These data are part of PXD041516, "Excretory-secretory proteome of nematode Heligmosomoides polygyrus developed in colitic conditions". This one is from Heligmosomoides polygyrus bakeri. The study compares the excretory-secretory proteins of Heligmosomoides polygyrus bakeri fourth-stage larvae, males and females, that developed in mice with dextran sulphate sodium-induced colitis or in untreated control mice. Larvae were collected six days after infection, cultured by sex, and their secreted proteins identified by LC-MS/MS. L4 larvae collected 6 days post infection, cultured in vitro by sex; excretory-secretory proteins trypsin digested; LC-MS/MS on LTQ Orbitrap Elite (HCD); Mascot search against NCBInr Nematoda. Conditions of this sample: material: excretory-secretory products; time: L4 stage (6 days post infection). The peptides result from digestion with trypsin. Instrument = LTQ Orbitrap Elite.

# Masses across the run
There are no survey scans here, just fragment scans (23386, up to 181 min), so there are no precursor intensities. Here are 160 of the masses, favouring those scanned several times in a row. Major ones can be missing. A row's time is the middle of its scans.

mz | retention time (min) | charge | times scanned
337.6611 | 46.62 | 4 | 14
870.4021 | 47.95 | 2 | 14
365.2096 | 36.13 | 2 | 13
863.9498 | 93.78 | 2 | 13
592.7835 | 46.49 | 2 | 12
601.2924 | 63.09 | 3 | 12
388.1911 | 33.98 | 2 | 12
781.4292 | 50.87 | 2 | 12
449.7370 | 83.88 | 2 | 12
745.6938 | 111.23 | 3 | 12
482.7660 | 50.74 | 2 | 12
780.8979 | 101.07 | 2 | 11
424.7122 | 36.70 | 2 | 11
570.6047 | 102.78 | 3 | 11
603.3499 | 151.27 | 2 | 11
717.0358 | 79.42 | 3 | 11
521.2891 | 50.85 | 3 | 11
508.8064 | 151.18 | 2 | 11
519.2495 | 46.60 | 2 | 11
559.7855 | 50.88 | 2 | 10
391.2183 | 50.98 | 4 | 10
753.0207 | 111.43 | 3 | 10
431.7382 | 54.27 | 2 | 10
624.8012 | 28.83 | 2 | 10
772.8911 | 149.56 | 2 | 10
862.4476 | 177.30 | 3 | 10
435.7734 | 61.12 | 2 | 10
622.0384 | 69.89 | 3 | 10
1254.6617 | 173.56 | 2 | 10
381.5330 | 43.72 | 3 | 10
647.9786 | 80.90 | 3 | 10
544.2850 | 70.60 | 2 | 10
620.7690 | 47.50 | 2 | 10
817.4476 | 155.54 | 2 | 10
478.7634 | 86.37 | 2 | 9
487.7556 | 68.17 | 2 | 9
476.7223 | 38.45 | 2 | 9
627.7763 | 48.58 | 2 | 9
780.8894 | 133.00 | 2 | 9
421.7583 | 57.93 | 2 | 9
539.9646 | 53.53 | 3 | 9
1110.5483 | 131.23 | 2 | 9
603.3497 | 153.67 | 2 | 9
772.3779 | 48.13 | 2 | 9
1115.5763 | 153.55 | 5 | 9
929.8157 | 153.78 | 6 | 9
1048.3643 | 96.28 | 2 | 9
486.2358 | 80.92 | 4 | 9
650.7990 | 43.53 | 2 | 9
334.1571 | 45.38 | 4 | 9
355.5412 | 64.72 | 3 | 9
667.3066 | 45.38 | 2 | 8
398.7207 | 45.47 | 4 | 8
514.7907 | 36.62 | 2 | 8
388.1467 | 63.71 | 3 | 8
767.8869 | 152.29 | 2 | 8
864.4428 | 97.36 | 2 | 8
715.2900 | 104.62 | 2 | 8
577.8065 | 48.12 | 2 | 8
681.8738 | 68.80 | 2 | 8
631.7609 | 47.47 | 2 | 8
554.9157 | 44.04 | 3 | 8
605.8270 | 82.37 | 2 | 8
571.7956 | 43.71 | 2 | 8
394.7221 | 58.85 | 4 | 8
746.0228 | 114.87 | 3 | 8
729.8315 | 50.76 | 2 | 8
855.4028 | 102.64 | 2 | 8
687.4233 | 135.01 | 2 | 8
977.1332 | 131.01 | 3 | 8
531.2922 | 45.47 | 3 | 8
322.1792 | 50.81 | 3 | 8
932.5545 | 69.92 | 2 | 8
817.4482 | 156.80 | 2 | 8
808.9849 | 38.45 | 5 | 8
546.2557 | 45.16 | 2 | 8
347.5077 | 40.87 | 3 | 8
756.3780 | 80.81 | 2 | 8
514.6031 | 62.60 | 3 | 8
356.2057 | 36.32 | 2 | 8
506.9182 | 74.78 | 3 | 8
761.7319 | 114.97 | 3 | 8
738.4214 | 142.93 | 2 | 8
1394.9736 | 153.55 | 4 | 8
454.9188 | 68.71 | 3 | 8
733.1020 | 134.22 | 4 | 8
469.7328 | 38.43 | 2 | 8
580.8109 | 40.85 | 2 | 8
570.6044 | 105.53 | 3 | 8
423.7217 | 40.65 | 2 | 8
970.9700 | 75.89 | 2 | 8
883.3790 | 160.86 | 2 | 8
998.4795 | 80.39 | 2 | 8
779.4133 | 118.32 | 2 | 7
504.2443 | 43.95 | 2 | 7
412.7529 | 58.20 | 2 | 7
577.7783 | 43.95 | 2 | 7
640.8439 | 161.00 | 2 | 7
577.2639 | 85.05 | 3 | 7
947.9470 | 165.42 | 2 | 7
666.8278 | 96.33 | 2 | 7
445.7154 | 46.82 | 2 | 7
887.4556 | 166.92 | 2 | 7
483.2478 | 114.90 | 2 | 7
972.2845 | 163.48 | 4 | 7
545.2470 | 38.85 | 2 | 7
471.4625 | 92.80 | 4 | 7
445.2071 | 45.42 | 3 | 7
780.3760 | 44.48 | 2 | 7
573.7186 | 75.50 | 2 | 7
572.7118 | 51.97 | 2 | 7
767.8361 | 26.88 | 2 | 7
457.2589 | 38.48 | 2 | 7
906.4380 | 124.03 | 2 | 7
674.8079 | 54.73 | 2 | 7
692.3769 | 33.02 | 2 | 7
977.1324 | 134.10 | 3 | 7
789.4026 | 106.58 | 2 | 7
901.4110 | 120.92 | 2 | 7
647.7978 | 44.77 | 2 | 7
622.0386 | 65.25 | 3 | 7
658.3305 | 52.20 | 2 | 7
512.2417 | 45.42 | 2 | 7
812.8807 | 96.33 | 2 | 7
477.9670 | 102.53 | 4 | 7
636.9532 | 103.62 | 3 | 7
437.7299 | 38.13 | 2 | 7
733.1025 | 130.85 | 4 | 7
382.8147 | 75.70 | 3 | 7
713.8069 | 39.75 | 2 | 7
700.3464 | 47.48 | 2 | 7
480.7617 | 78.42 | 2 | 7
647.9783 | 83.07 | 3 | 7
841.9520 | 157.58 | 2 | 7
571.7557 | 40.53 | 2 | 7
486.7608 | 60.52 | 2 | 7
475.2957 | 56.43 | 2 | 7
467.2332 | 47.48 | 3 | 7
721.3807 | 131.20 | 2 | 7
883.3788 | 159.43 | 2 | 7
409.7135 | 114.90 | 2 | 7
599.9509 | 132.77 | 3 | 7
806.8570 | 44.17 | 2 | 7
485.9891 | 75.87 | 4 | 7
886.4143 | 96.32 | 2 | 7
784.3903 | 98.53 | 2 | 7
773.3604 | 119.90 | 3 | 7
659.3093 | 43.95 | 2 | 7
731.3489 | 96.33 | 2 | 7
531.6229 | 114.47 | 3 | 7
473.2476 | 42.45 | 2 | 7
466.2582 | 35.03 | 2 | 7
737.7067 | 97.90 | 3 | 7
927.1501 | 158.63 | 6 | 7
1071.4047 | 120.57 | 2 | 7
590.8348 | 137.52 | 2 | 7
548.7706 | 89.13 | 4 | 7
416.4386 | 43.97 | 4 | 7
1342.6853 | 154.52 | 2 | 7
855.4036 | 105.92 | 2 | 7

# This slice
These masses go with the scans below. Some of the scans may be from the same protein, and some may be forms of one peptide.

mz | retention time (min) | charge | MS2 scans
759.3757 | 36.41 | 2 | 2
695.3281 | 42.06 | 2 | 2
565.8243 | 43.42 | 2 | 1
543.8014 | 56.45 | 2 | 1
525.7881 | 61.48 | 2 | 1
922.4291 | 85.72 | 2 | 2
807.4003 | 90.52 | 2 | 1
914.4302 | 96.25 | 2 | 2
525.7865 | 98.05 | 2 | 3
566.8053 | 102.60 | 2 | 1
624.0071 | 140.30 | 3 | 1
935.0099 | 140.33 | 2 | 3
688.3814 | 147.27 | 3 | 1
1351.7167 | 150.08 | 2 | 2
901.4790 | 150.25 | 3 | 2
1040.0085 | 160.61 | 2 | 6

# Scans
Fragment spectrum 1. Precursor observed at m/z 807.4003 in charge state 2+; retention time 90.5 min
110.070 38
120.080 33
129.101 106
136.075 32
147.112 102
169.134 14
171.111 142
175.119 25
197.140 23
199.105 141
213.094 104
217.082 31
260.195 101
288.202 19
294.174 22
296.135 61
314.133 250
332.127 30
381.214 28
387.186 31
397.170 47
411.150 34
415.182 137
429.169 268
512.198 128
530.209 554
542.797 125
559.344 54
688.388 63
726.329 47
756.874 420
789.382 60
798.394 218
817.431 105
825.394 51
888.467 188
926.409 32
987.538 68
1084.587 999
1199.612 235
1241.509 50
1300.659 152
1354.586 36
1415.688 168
Sequence: TPDTDPVAEEEGLLK, 0.99
Annotated peaks:
y1-H2O: 129.101
y1: 147.112
a2: 171.111
b2: 199.105
int DT: 217.082
y2: 260.195
b3: 314.133
a4: 387.186
b4-H2O: 397.170
b4: 415.182
b5-H2O: 512.198
b5: 530.209
y10^2: 542.797
y5: 559.344
y6: 688.388
b7: 726.329
y14^2: 756.874
precursor-H2O^2: 798.394
y7: 817.431
y8: 888.467
b9: 926.409
y9: 987.538
y10: 1084.587
y11: 1199.612
b12: 1241.509
y12: 1300.659
y13: 1415.688

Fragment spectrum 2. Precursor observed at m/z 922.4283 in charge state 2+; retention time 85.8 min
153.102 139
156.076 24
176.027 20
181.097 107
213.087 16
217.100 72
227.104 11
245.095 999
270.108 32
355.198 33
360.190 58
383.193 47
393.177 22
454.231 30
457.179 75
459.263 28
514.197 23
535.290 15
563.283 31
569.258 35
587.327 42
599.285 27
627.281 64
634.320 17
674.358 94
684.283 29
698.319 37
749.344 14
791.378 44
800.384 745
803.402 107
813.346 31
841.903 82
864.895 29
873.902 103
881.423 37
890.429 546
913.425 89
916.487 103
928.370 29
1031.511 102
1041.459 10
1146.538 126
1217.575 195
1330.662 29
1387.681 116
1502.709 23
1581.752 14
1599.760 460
Sequence: PM(+15.99)PDGLADDIESGAVNAR, 0.95
Annotated peaks:
b2-CH4SO: 181.097
int PD: 213.087
a2: 217.100
b2: 245.095
int PDG: 270.108
int PDGL: 383.193
b4-CH4SO: 393.177
int PDGLA: 454.231
b4: 457.179
y4: 459.263
b5: 514.197
b6-CH4SO: 563.283
int PDGLAD: 569.258
y6: 587.327
a6: 599.285
b6: 627.281
b7-CH4SO: 634.320
y7: 674.358
b7: 698.319
b8-CH4SO: 749.344
y16-H2O^2: 791.378
y16^2: 800.384
y8: 803.402
b8: 813.346
y17-CH4SO^2: 841.903
y17-H2O^2: 864.895
y17^2: 873.902
precursor-CH4SO^2: 890.429
precursor-H2O^2: 913.425
y9: 916.487
b9: 928.370
y10: 1031.511
b10: 1041.459
y11: 1146.538
y12: 1217.575
y13: 1330.662
y14: 1387.681
y15: 1502.709
y16-H2O: 1581.752
y16: 1599.760

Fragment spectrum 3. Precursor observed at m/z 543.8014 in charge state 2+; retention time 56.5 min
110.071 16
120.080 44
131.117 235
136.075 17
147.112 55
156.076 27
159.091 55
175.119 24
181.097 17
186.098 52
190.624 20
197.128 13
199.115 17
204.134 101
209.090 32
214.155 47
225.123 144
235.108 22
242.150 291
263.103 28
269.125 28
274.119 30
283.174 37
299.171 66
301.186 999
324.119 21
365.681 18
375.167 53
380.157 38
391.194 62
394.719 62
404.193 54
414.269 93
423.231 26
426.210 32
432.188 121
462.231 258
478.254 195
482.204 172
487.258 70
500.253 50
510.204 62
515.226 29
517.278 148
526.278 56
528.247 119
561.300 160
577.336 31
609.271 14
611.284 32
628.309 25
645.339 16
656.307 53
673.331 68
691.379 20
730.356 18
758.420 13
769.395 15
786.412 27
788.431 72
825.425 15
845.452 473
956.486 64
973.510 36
Sequence: IQGPNYIPGK, 0.99
Annotated peaks:
immonium Y: 136.075
y1: 147.112
y2: 204.134
a2: 214.155
b2-NH3: 225.123
b2: 242.150
int GPN: 269.125
y3-H2O: 283.174
b3: 299.171
y3: 301.186
int PNY: 375.167
y7^2: 394.719
y4: 414.269
y8^2: 423.231
int GPNY: 432.188
y9^2: 487.258
y5: 577.336
a6: 645.339
b6-NH3: 656.307
b6: 673.331
y6: 691.379
a7: 758.420
b7-NH3: 769.395
b7: 786.412
y7: 788.431
y8: 845.452
y9-NH3: 956.486
y9: 973.510

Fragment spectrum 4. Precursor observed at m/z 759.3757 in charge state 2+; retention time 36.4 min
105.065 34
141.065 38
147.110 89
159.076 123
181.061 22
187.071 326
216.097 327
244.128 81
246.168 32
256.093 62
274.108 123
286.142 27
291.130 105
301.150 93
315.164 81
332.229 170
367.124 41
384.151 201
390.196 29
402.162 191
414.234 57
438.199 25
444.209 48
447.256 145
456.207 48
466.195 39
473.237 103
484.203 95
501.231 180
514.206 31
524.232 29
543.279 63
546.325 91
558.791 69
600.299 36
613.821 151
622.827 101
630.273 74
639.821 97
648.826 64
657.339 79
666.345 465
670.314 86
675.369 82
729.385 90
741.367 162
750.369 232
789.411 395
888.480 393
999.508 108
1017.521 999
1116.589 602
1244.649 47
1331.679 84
Sequence: GESQVEVNEVDGKK, 0.99
Annotated peaks:
a2: 159.076
b2: 187.071
int SQ: 216.097
b3-H2O: 256.093
int DGK: 301.150
int SQV: 315.164
y3: 332.229
b4-H2O: 384.151
b4: 402.162
int ESQV: 444.209
y4: 447.256
a5: 473.237
b5-NH3: 484.203
b5: 501.231
y5: 546.325
y11-H2O^2: 613.821
y11^2: 622.827
b6: 630.273
y12-H2O^2: 657.339
y12^2: 666.345
y6: 675.369
precursor-H2O^2: 750.369
y7: 789.411
y8: 888.480
y9-H2O: 999.508
y9: 1017.521
y10: 1116.589
y11: 1244.649
y12: 1331.679

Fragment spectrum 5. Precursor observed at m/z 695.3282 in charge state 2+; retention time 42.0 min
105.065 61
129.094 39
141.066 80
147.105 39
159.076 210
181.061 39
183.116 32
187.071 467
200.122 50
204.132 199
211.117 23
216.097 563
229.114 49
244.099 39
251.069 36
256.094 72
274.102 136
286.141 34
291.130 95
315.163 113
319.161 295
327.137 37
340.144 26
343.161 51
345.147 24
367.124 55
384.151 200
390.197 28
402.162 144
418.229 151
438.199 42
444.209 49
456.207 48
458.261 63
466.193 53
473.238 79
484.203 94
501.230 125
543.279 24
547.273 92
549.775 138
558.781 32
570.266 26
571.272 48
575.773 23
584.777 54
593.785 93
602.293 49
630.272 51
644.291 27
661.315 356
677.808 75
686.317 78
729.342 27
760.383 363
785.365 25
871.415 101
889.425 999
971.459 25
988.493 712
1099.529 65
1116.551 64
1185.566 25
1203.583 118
Against scan 4, this peptide measures about 128.10 Da lighter. The peaks in common include scan 4's b2, b4, b5 and b6. Shifted by that mass: that scan's y3 to 204.132 (y2 here), y4 to 319.161 (y3 here), y5 to 418.229 (y4 here), y6 to 547.273 (y5 here), y7 to 661.315 (y6 here).
Sequence: GESQVEVNEVDGK, 0.99
Annotated peaks:
a2: 159.076
b2: 187.071
y2: 204.132
int SQ: 216.097
b3-H2O: 256.094
b3: 274.102
int SQV: 315.163
y3: 319.161
int EVN: 343.161
b4-H2O: 384.151
b4: 402.162
y4: 418.229
int ESQV: 444.209
a5: 473.238
b5-NH3: 484.203
b5: 501.230
y5: 547.273
y10-H2O^2: 549.775
y10^2: 558.781
y11-NH3^2: 593.785
y11^2: 602.293
b6: 630.272
y6-NH3: 644.291
y6: 661.315
precursor-H2O^2: 686.317
b7: 729.342
y7: 760.383
y8-H2O: 871.415
y8: 889.425
y9-NH3: 971.459
y9: 988.493
y10-NH3: 1099.529
y10: 1116.551
y11-H2O: 1185.566
y11: 1203.583

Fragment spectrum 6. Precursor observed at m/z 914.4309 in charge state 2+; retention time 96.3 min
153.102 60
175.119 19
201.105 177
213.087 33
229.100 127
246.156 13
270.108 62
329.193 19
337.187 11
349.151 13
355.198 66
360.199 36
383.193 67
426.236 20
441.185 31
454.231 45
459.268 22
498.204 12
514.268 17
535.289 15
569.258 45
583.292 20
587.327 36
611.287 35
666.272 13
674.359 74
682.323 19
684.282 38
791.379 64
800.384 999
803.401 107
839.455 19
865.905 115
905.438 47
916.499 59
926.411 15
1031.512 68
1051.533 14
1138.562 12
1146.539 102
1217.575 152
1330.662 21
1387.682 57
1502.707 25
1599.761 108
Against scan 2, this peptide measures about 15.99 Da lighter. The peaks in common include that scan's y10, y11, y12, y13, y14, y15, y16 and y16^2. Moved by the same mass: scan 2's b2 to 229.100, b4 to 441.185, b5 to 498.204, b6 to 611.287, b7 to 682.323.
Sequence: PMPDGLADDIESGAVNAR, 0.99
Annotated peaks:
y1: 175.119
a2: 201.105
int PD: 213.087
b2: 229.100
y2: 246.156
int PDG: 270.108
y3: 360.199
int PDGL: 383.193
b4: 441.185
int PDGLA: 454.231
y4: 459.268
b5: 498.204
int PDGLAD: 569.258
a6: 583.292
y6: 587.327
b6: 611.287
y7: 674.359
b7: 682.323
y16-H2O^2: 791.379
y16^2: 800.384
y8: 803.401
y17^2: 865.905
y10: 1031.512
y11: 1146.539
y12: 1217.575
y13: 1330.662
y14: 1387.682
y15: 1502.707
y16: 1599.761

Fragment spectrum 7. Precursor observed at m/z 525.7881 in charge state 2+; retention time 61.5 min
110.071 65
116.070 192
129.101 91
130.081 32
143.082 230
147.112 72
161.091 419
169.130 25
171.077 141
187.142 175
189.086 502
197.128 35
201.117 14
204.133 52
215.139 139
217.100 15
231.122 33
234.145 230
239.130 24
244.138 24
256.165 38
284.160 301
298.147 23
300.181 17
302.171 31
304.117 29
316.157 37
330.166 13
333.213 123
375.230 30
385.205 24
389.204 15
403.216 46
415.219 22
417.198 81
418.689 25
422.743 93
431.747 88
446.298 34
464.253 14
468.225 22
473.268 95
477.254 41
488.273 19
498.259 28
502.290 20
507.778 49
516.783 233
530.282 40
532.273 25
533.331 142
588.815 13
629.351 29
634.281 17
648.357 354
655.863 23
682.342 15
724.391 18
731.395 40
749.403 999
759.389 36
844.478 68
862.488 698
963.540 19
Sequence: STLTDSLVSK, 0.99
Annotated peaks:
y1-H2O: 129.101
y1: 147.112
a2: 161.091
b2-H2O: 171.077
int TL-CO: 187.142
b2: 189.086
int TL-H2O: 197.128
int TL: 215.139
y2: 234.145
b3-H2O: 284.160
b3: 302.171
int LTD: 330.166
y3: 333.213
b4-H2O: 385.205
b4: 403.216
int DSLV: 415.219
int LTDS: 417.198
y8-H2O^2: 422.743
y8^2: 431.747
y4: 446.298
y9-H2O^2: 473.268
precursor-H2O^2: 516.783
y5: 533.331
y6: 648.357
y7-H2O: 731.395
y7: 749.403
y8-H2O: 844.478
y8: 862.488
y9: 963.540

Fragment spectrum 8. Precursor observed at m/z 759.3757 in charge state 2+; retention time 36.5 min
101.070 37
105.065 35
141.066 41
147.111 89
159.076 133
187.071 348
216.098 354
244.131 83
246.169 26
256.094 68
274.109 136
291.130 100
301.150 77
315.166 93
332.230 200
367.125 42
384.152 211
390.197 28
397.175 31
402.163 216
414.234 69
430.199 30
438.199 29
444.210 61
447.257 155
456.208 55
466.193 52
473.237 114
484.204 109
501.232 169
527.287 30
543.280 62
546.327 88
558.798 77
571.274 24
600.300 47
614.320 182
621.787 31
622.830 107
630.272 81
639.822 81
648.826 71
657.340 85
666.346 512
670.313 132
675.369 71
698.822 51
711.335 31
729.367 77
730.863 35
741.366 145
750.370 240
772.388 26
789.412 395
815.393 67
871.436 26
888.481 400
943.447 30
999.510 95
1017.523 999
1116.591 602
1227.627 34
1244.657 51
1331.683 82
The same precursor as scan 4 and at about the same time. Shared peaks include that scan's y7, y8, y9, y10, y11, y11^2, y12 and y12^2.
Sequence: GESQVEVNEVDGKK, 0.99
Annotated peaks:
immonium Q: 101.070
y1: 147.111
a2: 159.076
b2: 187.071
int SQ: 216.098
b3-H2O: 256.094
int DGK: 301.150
int SQV: 315.166
y3: 332.230
b4-H2O: 384.152
b4: 402.163
int ESQV: 444.210
y4: 447.257
a5: 473.237
b5-NH3: 484.204
b5: 501.232
y5: 546.327
y10^2: 558.798
y11-NH3^2: 614.320
y11^2: 622.830
b6: 630.272
y12-H2O^2: 657.340
y12^2: 666.346
y6: 675.369
b7-H2O: 711.335
y13^2: 730.863
precursor-H2O^2: 750.370
y7-NH3: 772.388
y7: 789.412
y8: 888.481
y9-H2O: 999.510
y9: 1017.523
y10: 1116.591
y11-NH3: 1227.627
y11: 1244.657
y12: 1331.683

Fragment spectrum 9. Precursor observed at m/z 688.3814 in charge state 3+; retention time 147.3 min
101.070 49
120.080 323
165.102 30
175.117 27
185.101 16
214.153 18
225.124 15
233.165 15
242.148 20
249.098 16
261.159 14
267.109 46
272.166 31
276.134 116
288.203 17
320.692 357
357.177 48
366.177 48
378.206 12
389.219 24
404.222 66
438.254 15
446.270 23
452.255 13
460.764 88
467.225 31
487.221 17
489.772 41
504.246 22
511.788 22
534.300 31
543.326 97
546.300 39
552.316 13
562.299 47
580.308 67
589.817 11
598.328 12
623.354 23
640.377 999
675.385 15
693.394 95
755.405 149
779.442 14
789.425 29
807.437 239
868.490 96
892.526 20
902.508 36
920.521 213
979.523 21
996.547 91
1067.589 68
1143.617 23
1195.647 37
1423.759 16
Sequence: EHVTLLNLFQLDPPSALR, 0.99
Annotated peaks:
immonium Q: 101.070
immonium F: 120.080
y1: 175.117
int LF-CO: 233.165
int QL: 242.148
b2-H2O: 249.098
int LF: 261.159
b2: 267.109
y5^2: 272.166
int FQ: 276.134
y2: 288.203
y6^2: 320.692
int QLD: 357.177
b3: 366.177
y7^2: 378.206
int LFQ: 389.219
b7^2: 404.222
y4: 446.270
b8-NH3^2: 452.255
b8^2: 460.764
b4: 467.225
y9-H2O^2: 489.772
int FQLD: 504.246
b9^2: 534.300
y5: 543.326
a5: 552.316
b5-H2O: 562.299
b5: 580.308
b10-NH3^2: 589.817
b10^2: 598.328
y6-NH3: 623.354
y6: 640.377
b6-H2O: 675.385
b6: 693.394
y7: 755.405
a7: 779.442
b7-H2O: 789.425
b7: 807.437
y8: 868.490
a8: 892.526
b8-H2O: 902.508
b8: 920.521
y9-NH3: 979.523
y9: 996.547
b9: 1067.589
y10: 1143.617
b10: 1195.647
b12: 1423.759

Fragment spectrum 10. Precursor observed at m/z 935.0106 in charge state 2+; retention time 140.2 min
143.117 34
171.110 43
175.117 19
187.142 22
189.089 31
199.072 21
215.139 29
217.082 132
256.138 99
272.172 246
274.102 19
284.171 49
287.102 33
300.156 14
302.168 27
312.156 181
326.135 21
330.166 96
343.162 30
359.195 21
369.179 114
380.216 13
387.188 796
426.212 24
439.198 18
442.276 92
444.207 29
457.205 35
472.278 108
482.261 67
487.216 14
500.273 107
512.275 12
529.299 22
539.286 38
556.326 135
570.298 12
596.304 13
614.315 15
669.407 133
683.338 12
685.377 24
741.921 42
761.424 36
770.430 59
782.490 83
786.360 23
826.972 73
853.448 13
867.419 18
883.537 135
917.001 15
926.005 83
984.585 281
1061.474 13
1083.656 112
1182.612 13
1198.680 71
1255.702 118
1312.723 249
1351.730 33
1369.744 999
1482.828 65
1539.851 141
Sequence: DTIGIGGGDVTTLLNGLPR, 0.99
Annotated peaks:
y1: 175.117
a2: 189.089
b2-H2O: 199.072
int TI: 215.139
b2: 217.082
y2: 272.172
int GGGD: 287.102
a3: 302.168
b3-H2O: 312.156
b3: 330.166
a4: 359.195
b4-H2O: 369.179
b4: 387.188
y4: 442.276
a5: 472.278
b5-H2O: 482.261
b5: 500.273
b6-H2O: 539.286
y5: 556.326
b7-H2O: 596.304
b7: 614.315
y6: 669.407
y14^2: 685.377
y15^2: 741.921
y16-H2O^2: 761.424
y16^2: 770.430
y7: 782.490
b9: 786.360
y17^2: 826.972
b10-H2O: 867.419
y8: 883.537
precursor-H2O^2: 926.005
y9: 984.585
y10: 1083.656
b13-H2O: 1182.612
y11: 1198.680
y12: 1255.702
y13: 1312.723
y14-H2O: 1351.730
y14: 1369.744
y15: 1482.828
y16: 1539.851

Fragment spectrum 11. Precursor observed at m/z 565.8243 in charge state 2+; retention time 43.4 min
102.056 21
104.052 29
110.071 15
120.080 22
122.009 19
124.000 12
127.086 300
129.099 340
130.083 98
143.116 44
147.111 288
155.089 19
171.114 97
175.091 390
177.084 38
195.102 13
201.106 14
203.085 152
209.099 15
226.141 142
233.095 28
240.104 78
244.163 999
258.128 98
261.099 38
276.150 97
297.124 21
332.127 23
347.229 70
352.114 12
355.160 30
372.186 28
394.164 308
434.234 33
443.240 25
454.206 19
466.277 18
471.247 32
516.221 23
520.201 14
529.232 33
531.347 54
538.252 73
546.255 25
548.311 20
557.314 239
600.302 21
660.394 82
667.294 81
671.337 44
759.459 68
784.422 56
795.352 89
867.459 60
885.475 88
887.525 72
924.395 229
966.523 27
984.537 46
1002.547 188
Sequence: KDQVEALTVK, 0.99
Annotated peaks:
immonium E: 102.056
y1: 147.111
y3: 347.229
b3-NH3: 355.160
b3: 372.186
b8-H2O^2: 434.234
b8^2: 443.240
y5: 531.347
precursor-NH3^2: 557.314
b5: 600.302
y6: 660.394
b6: 671.337
y7: 759.459
b7: 784.422
b8-H2O: 867.459
b8: 885.475
y8: 887.525
b9-H2O: 966.523
b9: 984.537
y9: 1002.547

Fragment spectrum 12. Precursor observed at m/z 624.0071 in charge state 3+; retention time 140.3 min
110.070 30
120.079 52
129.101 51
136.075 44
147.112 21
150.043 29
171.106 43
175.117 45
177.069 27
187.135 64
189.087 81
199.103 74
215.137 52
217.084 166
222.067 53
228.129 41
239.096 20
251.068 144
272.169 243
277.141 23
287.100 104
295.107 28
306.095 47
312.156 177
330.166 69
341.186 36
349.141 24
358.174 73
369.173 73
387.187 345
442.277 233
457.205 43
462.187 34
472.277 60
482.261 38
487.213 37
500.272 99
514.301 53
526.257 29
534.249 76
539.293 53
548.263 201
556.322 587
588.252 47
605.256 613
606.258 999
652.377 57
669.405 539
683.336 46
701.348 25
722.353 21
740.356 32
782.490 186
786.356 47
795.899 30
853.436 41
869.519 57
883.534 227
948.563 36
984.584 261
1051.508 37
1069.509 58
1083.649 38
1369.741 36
Sequence: DTIGIGGGDVTTLLNGLPR as its M+1 isotope, 0.99
Annotated peaks:
y1: 175.117
a2: 189.087
int TI: 215.137
b2: 217.084
y2: 272.169
int GGGD: 287.100
b3-H2O: 312.156
b3: 330.166
b4-H2O: 369.173
b4: 387.187
y4: 442.277
a5: 472.277
b5-H2O: 482.261
b5: 500.272
y5-NH3: 539.293
y5: 556.322
y6-NH3: 652.377
y6: 669.405
y7: 782.490
b9: 786.356
y8: 883.534
y9: 984.584
b12-H2O: 1069.509
y10: 1083.649
y14: 1369.741

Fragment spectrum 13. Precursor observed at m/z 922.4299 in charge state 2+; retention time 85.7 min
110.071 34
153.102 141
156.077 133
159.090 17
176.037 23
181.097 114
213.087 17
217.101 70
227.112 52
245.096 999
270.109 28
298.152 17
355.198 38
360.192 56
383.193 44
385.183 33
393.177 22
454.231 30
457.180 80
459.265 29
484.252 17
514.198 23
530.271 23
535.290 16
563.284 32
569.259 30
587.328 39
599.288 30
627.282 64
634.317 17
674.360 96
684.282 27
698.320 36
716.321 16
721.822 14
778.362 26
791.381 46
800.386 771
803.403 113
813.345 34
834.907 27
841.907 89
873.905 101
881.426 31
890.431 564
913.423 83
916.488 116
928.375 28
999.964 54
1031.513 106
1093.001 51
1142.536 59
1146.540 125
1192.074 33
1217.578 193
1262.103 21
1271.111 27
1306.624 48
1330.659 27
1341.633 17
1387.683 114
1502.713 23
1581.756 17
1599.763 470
Same precursor as scan 2 and at about the same time. Shared peaks include scan 2's y11, y12, y13, y14, y15, y16, y16^2 and y17^2.
Sequence: PM(+15.99)PDGLADDIESGAVNAR, 0.95
Annotated peaks:
b2-CH4SO: 181.097
int PD: 213.087
a2: 217.101
b2: 245.096
int PDG: 270.109
int PDGL: 383.193
b4-CH4SO: 393.177
int PDGLA: 454.231
b4: 457.180
y4: 459.265
b5: 514.198
b6-CH4SO: 563.284
int PDGLAD: 569.259
y6: 587.328
a6: 599.288
b6: 627.282
b7-CH4SO: 634.317
y7: 674.360
b7: 698.320
y16-H2O^2: 791.381
y16^2: 800.386
y8: 803.403
b8: 813.345
y17-CH4SO^2: 841.907
y17^2: 873.905
precursor-CH4SO^2: 890.431
precursor-H2O^2: 913.423
y9: 916.488
b9: 928.375
y10: 1031.513
y11: 1146.540
y12: 1217.578
y13: 1330.659
y14: 1387.683
y15: 1502.713
y16-H2O: 1581.756
y16: 1599.763

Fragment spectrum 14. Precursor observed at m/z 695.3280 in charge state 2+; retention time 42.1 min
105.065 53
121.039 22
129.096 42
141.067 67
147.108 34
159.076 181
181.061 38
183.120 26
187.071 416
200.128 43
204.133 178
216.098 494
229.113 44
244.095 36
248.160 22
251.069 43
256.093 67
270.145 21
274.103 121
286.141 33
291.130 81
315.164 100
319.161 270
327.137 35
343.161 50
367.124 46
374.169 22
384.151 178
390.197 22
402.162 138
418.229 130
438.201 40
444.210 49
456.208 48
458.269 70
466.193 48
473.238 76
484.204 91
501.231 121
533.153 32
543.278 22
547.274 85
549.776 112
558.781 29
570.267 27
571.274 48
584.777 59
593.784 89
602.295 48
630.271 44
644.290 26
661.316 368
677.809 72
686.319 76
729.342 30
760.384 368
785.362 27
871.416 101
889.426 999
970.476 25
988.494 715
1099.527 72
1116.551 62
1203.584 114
Same precursor as scan 5 and at about the same time. The peaks in common include that scan's y6, y7, y8, y9, y10, y10^2, y11 and y11^2.
Sequence: GESQVEVNEVDGK, 0.99
Annotated peaks:
a2: 159.076
b2: 187.071
y2: 204.133
int SQ: 216.098
int NE: 244.095
b3-H2O: 256.093
b3: 274.103
int SQV: 315.164
y3: 319.161
int EVN: 343.161
a4: 374.169
b4-H2O: 384.151
b4: 402.162
y4: 418.229
int ESQV: 444.210
a5: 473.238
b5-NH3: 484.204
b5: 501.231
y5: 547.274
y10-H2O^2: 549.776
y10^2: 558.781
y11-NH3^2: 593.784
y11^2: 602.295
b6: 630.271
y6-NH3: 644.290
y6: 661.316
precursor-H2O^2: 686.319
b7: 729.342
y7: 760.384
y8-H2O: 871.416
y8: 889.426
y9-H2O: 970.476
y9: 988.494
y10-NH3: 1099.527
y10: 1116.551
y11: 1203.584

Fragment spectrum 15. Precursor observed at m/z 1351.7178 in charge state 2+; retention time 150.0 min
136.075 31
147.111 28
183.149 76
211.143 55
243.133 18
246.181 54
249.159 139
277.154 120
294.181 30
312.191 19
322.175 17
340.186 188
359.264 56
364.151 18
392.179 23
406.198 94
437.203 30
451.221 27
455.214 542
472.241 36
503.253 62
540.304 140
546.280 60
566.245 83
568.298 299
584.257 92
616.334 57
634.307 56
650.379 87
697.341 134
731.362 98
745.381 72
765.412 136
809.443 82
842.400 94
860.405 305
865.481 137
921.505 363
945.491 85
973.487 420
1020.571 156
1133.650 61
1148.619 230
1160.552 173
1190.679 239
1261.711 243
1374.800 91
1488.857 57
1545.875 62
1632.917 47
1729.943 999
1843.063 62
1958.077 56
Sequence: YIEPIEDIPSGNIAGLVGVDQYLVK, 0.99
Annotated peaks:
immonium Y: 136.075
y1: 147.111
int PI-CO: 183.149
int PI: 211.143
int IE: 243.133
y2: 246.181
a2: 249.159
b2: 277.154
int IEP-H2O: 322.175
int IEP: 340.186
y3: 359.264
b3: 406.198
int PIED: 455.214
b4: 503.253
int PIEDI: 568.298
b5: 616.334
y5: 650.379
b6: 745.381
y6: 765.412
b7-H2O: 842.400
b7: 860.405
y17^2: 865.481
y8: 921.505
a8: 945.491
b8: 973.487
y9: 1020.571
y10: 1133.650
y11: 1190.679
y12: 1261.711
y13: 1374.800
y14: 1488.857
y15: 1545.875
y16: 1632.917
y17: 1729.943
y18: 1843.063
y19: 1958.077

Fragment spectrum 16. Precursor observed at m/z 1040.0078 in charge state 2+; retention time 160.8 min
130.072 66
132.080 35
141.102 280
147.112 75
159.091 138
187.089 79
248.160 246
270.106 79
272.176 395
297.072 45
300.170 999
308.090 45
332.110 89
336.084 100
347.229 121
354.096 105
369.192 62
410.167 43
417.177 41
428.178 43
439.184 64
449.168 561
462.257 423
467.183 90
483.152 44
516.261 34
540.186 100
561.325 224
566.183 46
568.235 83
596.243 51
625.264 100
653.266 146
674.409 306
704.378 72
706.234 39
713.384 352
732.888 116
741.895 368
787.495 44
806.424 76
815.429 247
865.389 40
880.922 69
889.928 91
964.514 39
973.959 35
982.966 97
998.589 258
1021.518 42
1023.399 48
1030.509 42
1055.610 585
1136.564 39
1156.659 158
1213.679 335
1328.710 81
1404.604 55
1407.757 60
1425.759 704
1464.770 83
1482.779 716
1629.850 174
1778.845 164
Sequence: IWC(+45.99)FGPDGTGPNILVDVTK as its M+1 isotope, 0.99
Annotated peaks:
y1: 147.112
immonium W: 159.091
y2: 248.160
int GPD: 270.106
a2: 272.176
int C(+45.99)F: 297.072
b2: 300.170
int WC(+45.99)-CO: 308.090
int WC(+45.99): 336.084
y3: 347.229
int C(+45.99)FG: 354.096
int FGPD: 417.177
int PDGTG: 428.178
b3: 449.168
y4: 462.257
int WC(+45.99)F: 483.152
y5: 561.325
y6: 674.409
y14-H2O^2: 704.378
y14^2: 713.384
y15-H2O^2: 732.888
y15^2: 741.895
y7: 787.495
y16-H2O^2: 806.424
y16^2: 815.429
y17-H2O^2: 880.922
y17^2: 889.928
y18-H2O^2: 973.959
y18^2: 982.966
y9: 998.589
b9: 1023.399
precursor-H2O^2: 1030.509
y10: 1055.610
y11: 1156.659
y12: 1213.679
y13: 1328.710
b13: 1404.604
y14-H2O: 1407.757
y14: 1425.759
y15-H2O: 1464.770
y15: 1482.779
y16: 1629.850
y17: 1778.845

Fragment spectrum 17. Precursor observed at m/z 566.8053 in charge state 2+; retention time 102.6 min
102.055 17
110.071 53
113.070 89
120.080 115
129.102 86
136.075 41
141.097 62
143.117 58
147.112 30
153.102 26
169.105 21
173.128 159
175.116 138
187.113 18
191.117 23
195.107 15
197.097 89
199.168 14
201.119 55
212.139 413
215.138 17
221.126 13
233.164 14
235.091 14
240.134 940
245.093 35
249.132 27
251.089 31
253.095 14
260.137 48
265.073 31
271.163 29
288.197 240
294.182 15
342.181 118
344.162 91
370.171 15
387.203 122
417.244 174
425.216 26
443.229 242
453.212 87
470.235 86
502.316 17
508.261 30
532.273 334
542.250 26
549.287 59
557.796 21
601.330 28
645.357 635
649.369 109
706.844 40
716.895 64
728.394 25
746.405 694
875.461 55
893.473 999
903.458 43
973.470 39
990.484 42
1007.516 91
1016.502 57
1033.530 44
Sequence: (+26.02)-VNFTIDEIR, 0.80
Annotated peaks:
immonium E: 102.055
immonium F: 120.080
y1: 175.116
a2: 212.139
int TI: 215.138
b2: 240.134
b3: 387.203
y3: 417.244
b4-H2O: 470.235
y4: 532.273
precursor-H2O^2: 557.796
b5: 601.330
y5: 645.357
y6-H2O: 728.394
y6: 746.405
y7-H2O: 875.461
y7: 893.473
y8-NH3: 990.484
y8: 1007.516

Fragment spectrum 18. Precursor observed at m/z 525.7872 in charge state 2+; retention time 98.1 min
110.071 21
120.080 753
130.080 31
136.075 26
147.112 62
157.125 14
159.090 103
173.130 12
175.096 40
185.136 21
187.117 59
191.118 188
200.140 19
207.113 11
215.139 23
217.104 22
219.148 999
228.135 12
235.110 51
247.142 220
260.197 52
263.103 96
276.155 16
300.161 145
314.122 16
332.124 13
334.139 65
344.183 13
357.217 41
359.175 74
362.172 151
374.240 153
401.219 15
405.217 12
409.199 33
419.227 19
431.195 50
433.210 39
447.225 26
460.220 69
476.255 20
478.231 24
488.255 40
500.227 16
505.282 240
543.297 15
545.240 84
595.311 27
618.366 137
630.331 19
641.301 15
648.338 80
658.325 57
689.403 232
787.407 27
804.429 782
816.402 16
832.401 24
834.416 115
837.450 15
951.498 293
Sequence: VFDAIMNIK, 0.99
Annotated peaks:
immonium F: 120.080
y1: 147.112
int NI-CO: 200.140
a2: 219.148
int NI: 228.135
int FD-CO: 235.110
b2: 247.142
y2: 260.197
int FD: 263.103
int FDA: 334.139
y3-NH3: 357.217
int IMN: 359.175
b3: 362.172
y3: 374.240
int DAIM: 431.195
b4: 433.210
int FDAI: 447.225
y8^2: 476.255
y4-NH3: 488.255
y4: 505.282
y5: 618.366
y6: 689.403
y7-NH3: 787.407
y7: 804.429
y8: 951.498

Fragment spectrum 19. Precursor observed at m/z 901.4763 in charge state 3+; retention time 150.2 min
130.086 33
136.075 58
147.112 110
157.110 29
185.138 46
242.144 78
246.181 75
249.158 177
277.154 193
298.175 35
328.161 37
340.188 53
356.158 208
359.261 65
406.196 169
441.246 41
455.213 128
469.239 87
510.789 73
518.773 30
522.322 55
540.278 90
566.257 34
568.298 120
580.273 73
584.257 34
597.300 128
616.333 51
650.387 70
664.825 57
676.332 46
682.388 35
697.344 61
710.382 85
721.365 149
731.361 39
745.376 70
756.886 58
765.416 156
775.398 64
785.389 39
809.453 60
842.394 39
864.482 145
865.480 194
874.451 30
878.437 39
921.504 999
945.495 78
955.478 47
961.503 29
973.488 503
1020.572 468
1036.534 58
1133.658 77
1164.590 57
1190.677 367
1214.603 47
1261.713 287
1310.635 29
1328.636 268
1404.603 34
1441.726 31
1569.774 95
Same neutral mass as scan 15, at another charge and at about the same time. Recurring here: that scan's y5, y6, y8, y9, y10, y11, y12 and y17^2.
Sequence: YIEPIEDIPSGNIAGLVGVDQYLVK, 0.90
Annotated peaks:
y1-NH3: 130.086
immonium Y: 136.075
y1: 147.112
y2: 246.181
a2: 249.158
b2: 277.154
int IPS: 298.175
int IEP: 340.188
int PSGN: 356.158
b3: 406.196
int PIED: 455.213
int PSGNI: 469.239
y9^2: 510.789
int PSGNIA: 540.278
int PIEDI: 568.298
b5: 616.333
y5: 650.387
b6: 745.376
y6: 765.416
b7-H2O: 842.394
y7: 864.482
y17^2: 865.480
y8: 921.504
a8: 945.495
b8-H2O: 955.478
b8: 973.488
y9: 1020.572
y10: 1133.658
y11: 1190.677
b11: 1214.603
y12: 1261.713
b12-H2O: 1310.635
b12: 1328.636
b13: 1441.726
b15: 1569.774

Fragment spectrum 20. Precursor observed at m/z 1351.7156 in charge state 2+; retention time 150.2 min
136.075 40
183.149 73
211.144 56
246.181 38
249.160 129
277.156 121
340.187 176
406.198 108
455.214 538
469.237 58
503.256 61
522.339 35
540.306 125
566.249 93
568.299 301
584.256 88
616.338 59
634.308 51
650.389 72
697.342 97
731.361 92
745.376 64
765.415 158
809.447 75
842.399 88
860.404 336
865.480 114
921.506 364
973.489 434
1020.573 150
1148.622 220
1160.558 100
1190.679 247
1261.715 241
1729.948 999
The same precursor as scan 15 and at about the same time. The peaks in common include scan 15's y5, y6, y8, y9, y11, y12, y17 and y17^2.
Sequence: YIEPIEDIPSGNIAGLVGVDQYLVK, 0.99
Annotated peaks:
immonium Y: 136.075
int PI-CO: 183.149
int PI: 211.144
y2: 246.181
a2: 249.160
b2: 277.156
int IEP: 340.187
b3: 406.198
int PIED: 455.214
b4: 503.256
int PIEDI: 568.299
b5: 616.338
y5: 650.389
b6: 745.376
y6: 765.415
b7-H2O: 842.399
b7: 860.404
y17^2: 865.480
y8: 921.506
b8: 973.489
y9: 1020.573
y11: 1190.679
y12: 1261.715
y17: 1729.948

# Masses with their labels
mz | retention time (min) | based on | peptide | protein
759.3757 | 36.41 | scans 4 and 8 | GESQVEVNEVDGKK | Tr-type G domain-containing protein (A0A183FR02)
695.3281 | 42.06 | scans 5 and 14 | GESQVEVNEVDGK | Tr-type G domain-containing protein (A0A183FR02)
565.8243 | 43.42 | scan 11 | KDQVEALTVK | Tr-type G domain-containing protein (A0A183FR02)
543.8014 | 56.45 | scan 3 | IQGPNYIPGK | Tr-type G domain-containing protein (A0A183FR02)
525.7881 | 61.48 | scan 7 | STLTDSLVSK | Tr-type G domain-containing protein (A0A183FR02)
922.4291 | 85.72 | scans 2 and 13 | PM(+15.99)PDGLADDIESGAVNAR | Tr-type G domain-containing protein (A0A183FR02)
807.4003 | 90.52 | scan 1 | TPDTDPVAEEEGLLK | DOMON domain-containing protein (A0A3P8BLU1)
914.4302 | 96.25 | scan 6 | PMPDGLADDIESGAVNAR | Tr-type G domain-containing protein (A0A183FR02)
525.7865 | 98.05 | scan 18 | VFDAIMNIK | Tr-type G domain-containing protein (A0A183FR02)
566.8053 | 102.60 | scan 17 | (+26.02)-VNFTIDEIR (uncertain) | Tr-type G domain-containing protein (A0A183FR02), if the peptide is right
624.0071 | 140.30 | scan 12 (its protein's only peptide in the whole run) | DTIGIGGGDVTTLLNGLPR as its M+1 isotope | nsp-4 (rests on one peptide)
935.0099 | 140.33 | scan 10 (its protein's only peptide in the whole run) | DTIGIGGGDVTTLLNGLPR | nsp-4 (rests on one peptide)
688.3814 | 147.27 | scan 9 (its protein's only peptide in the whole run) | EHVTLLNLFQLDPPSALR | PRELI/MSF1 domain-containing protein (A0A183GA36) (rests on one peptide)
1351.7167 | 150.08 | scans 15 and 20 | YIEPIEDIPSGNIAGLVGVDQYLVK | Tr-type G domain-containing protein (A0A183FR02)
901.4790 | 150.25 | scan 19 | YIEPIEDIPSGNIAGLVGVDQYLVK | Tr-type G domain-containing protein (A0A183FR02)
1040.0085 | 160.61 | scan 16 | IWC(+45.99)FGPDGTGPNILVDVTK as its M+1 isotope | Tr-type G domain-containing protein (A0A183FR02)

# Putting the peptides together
- Scans 2, 3, 4, 5, 6, 7, 8, 11, 13, 14, 15, 16, 18, 19 and 20: 9 peptides of Tr-type G domain-containing protein (HPBE_LOCUS10213, A0A183FR02). These scans cover residues 33-42, 91-104, 294-312, 423-432, 451-475, 602-619 and 643-661 of its 852 residues. Scan 17 may belong here too.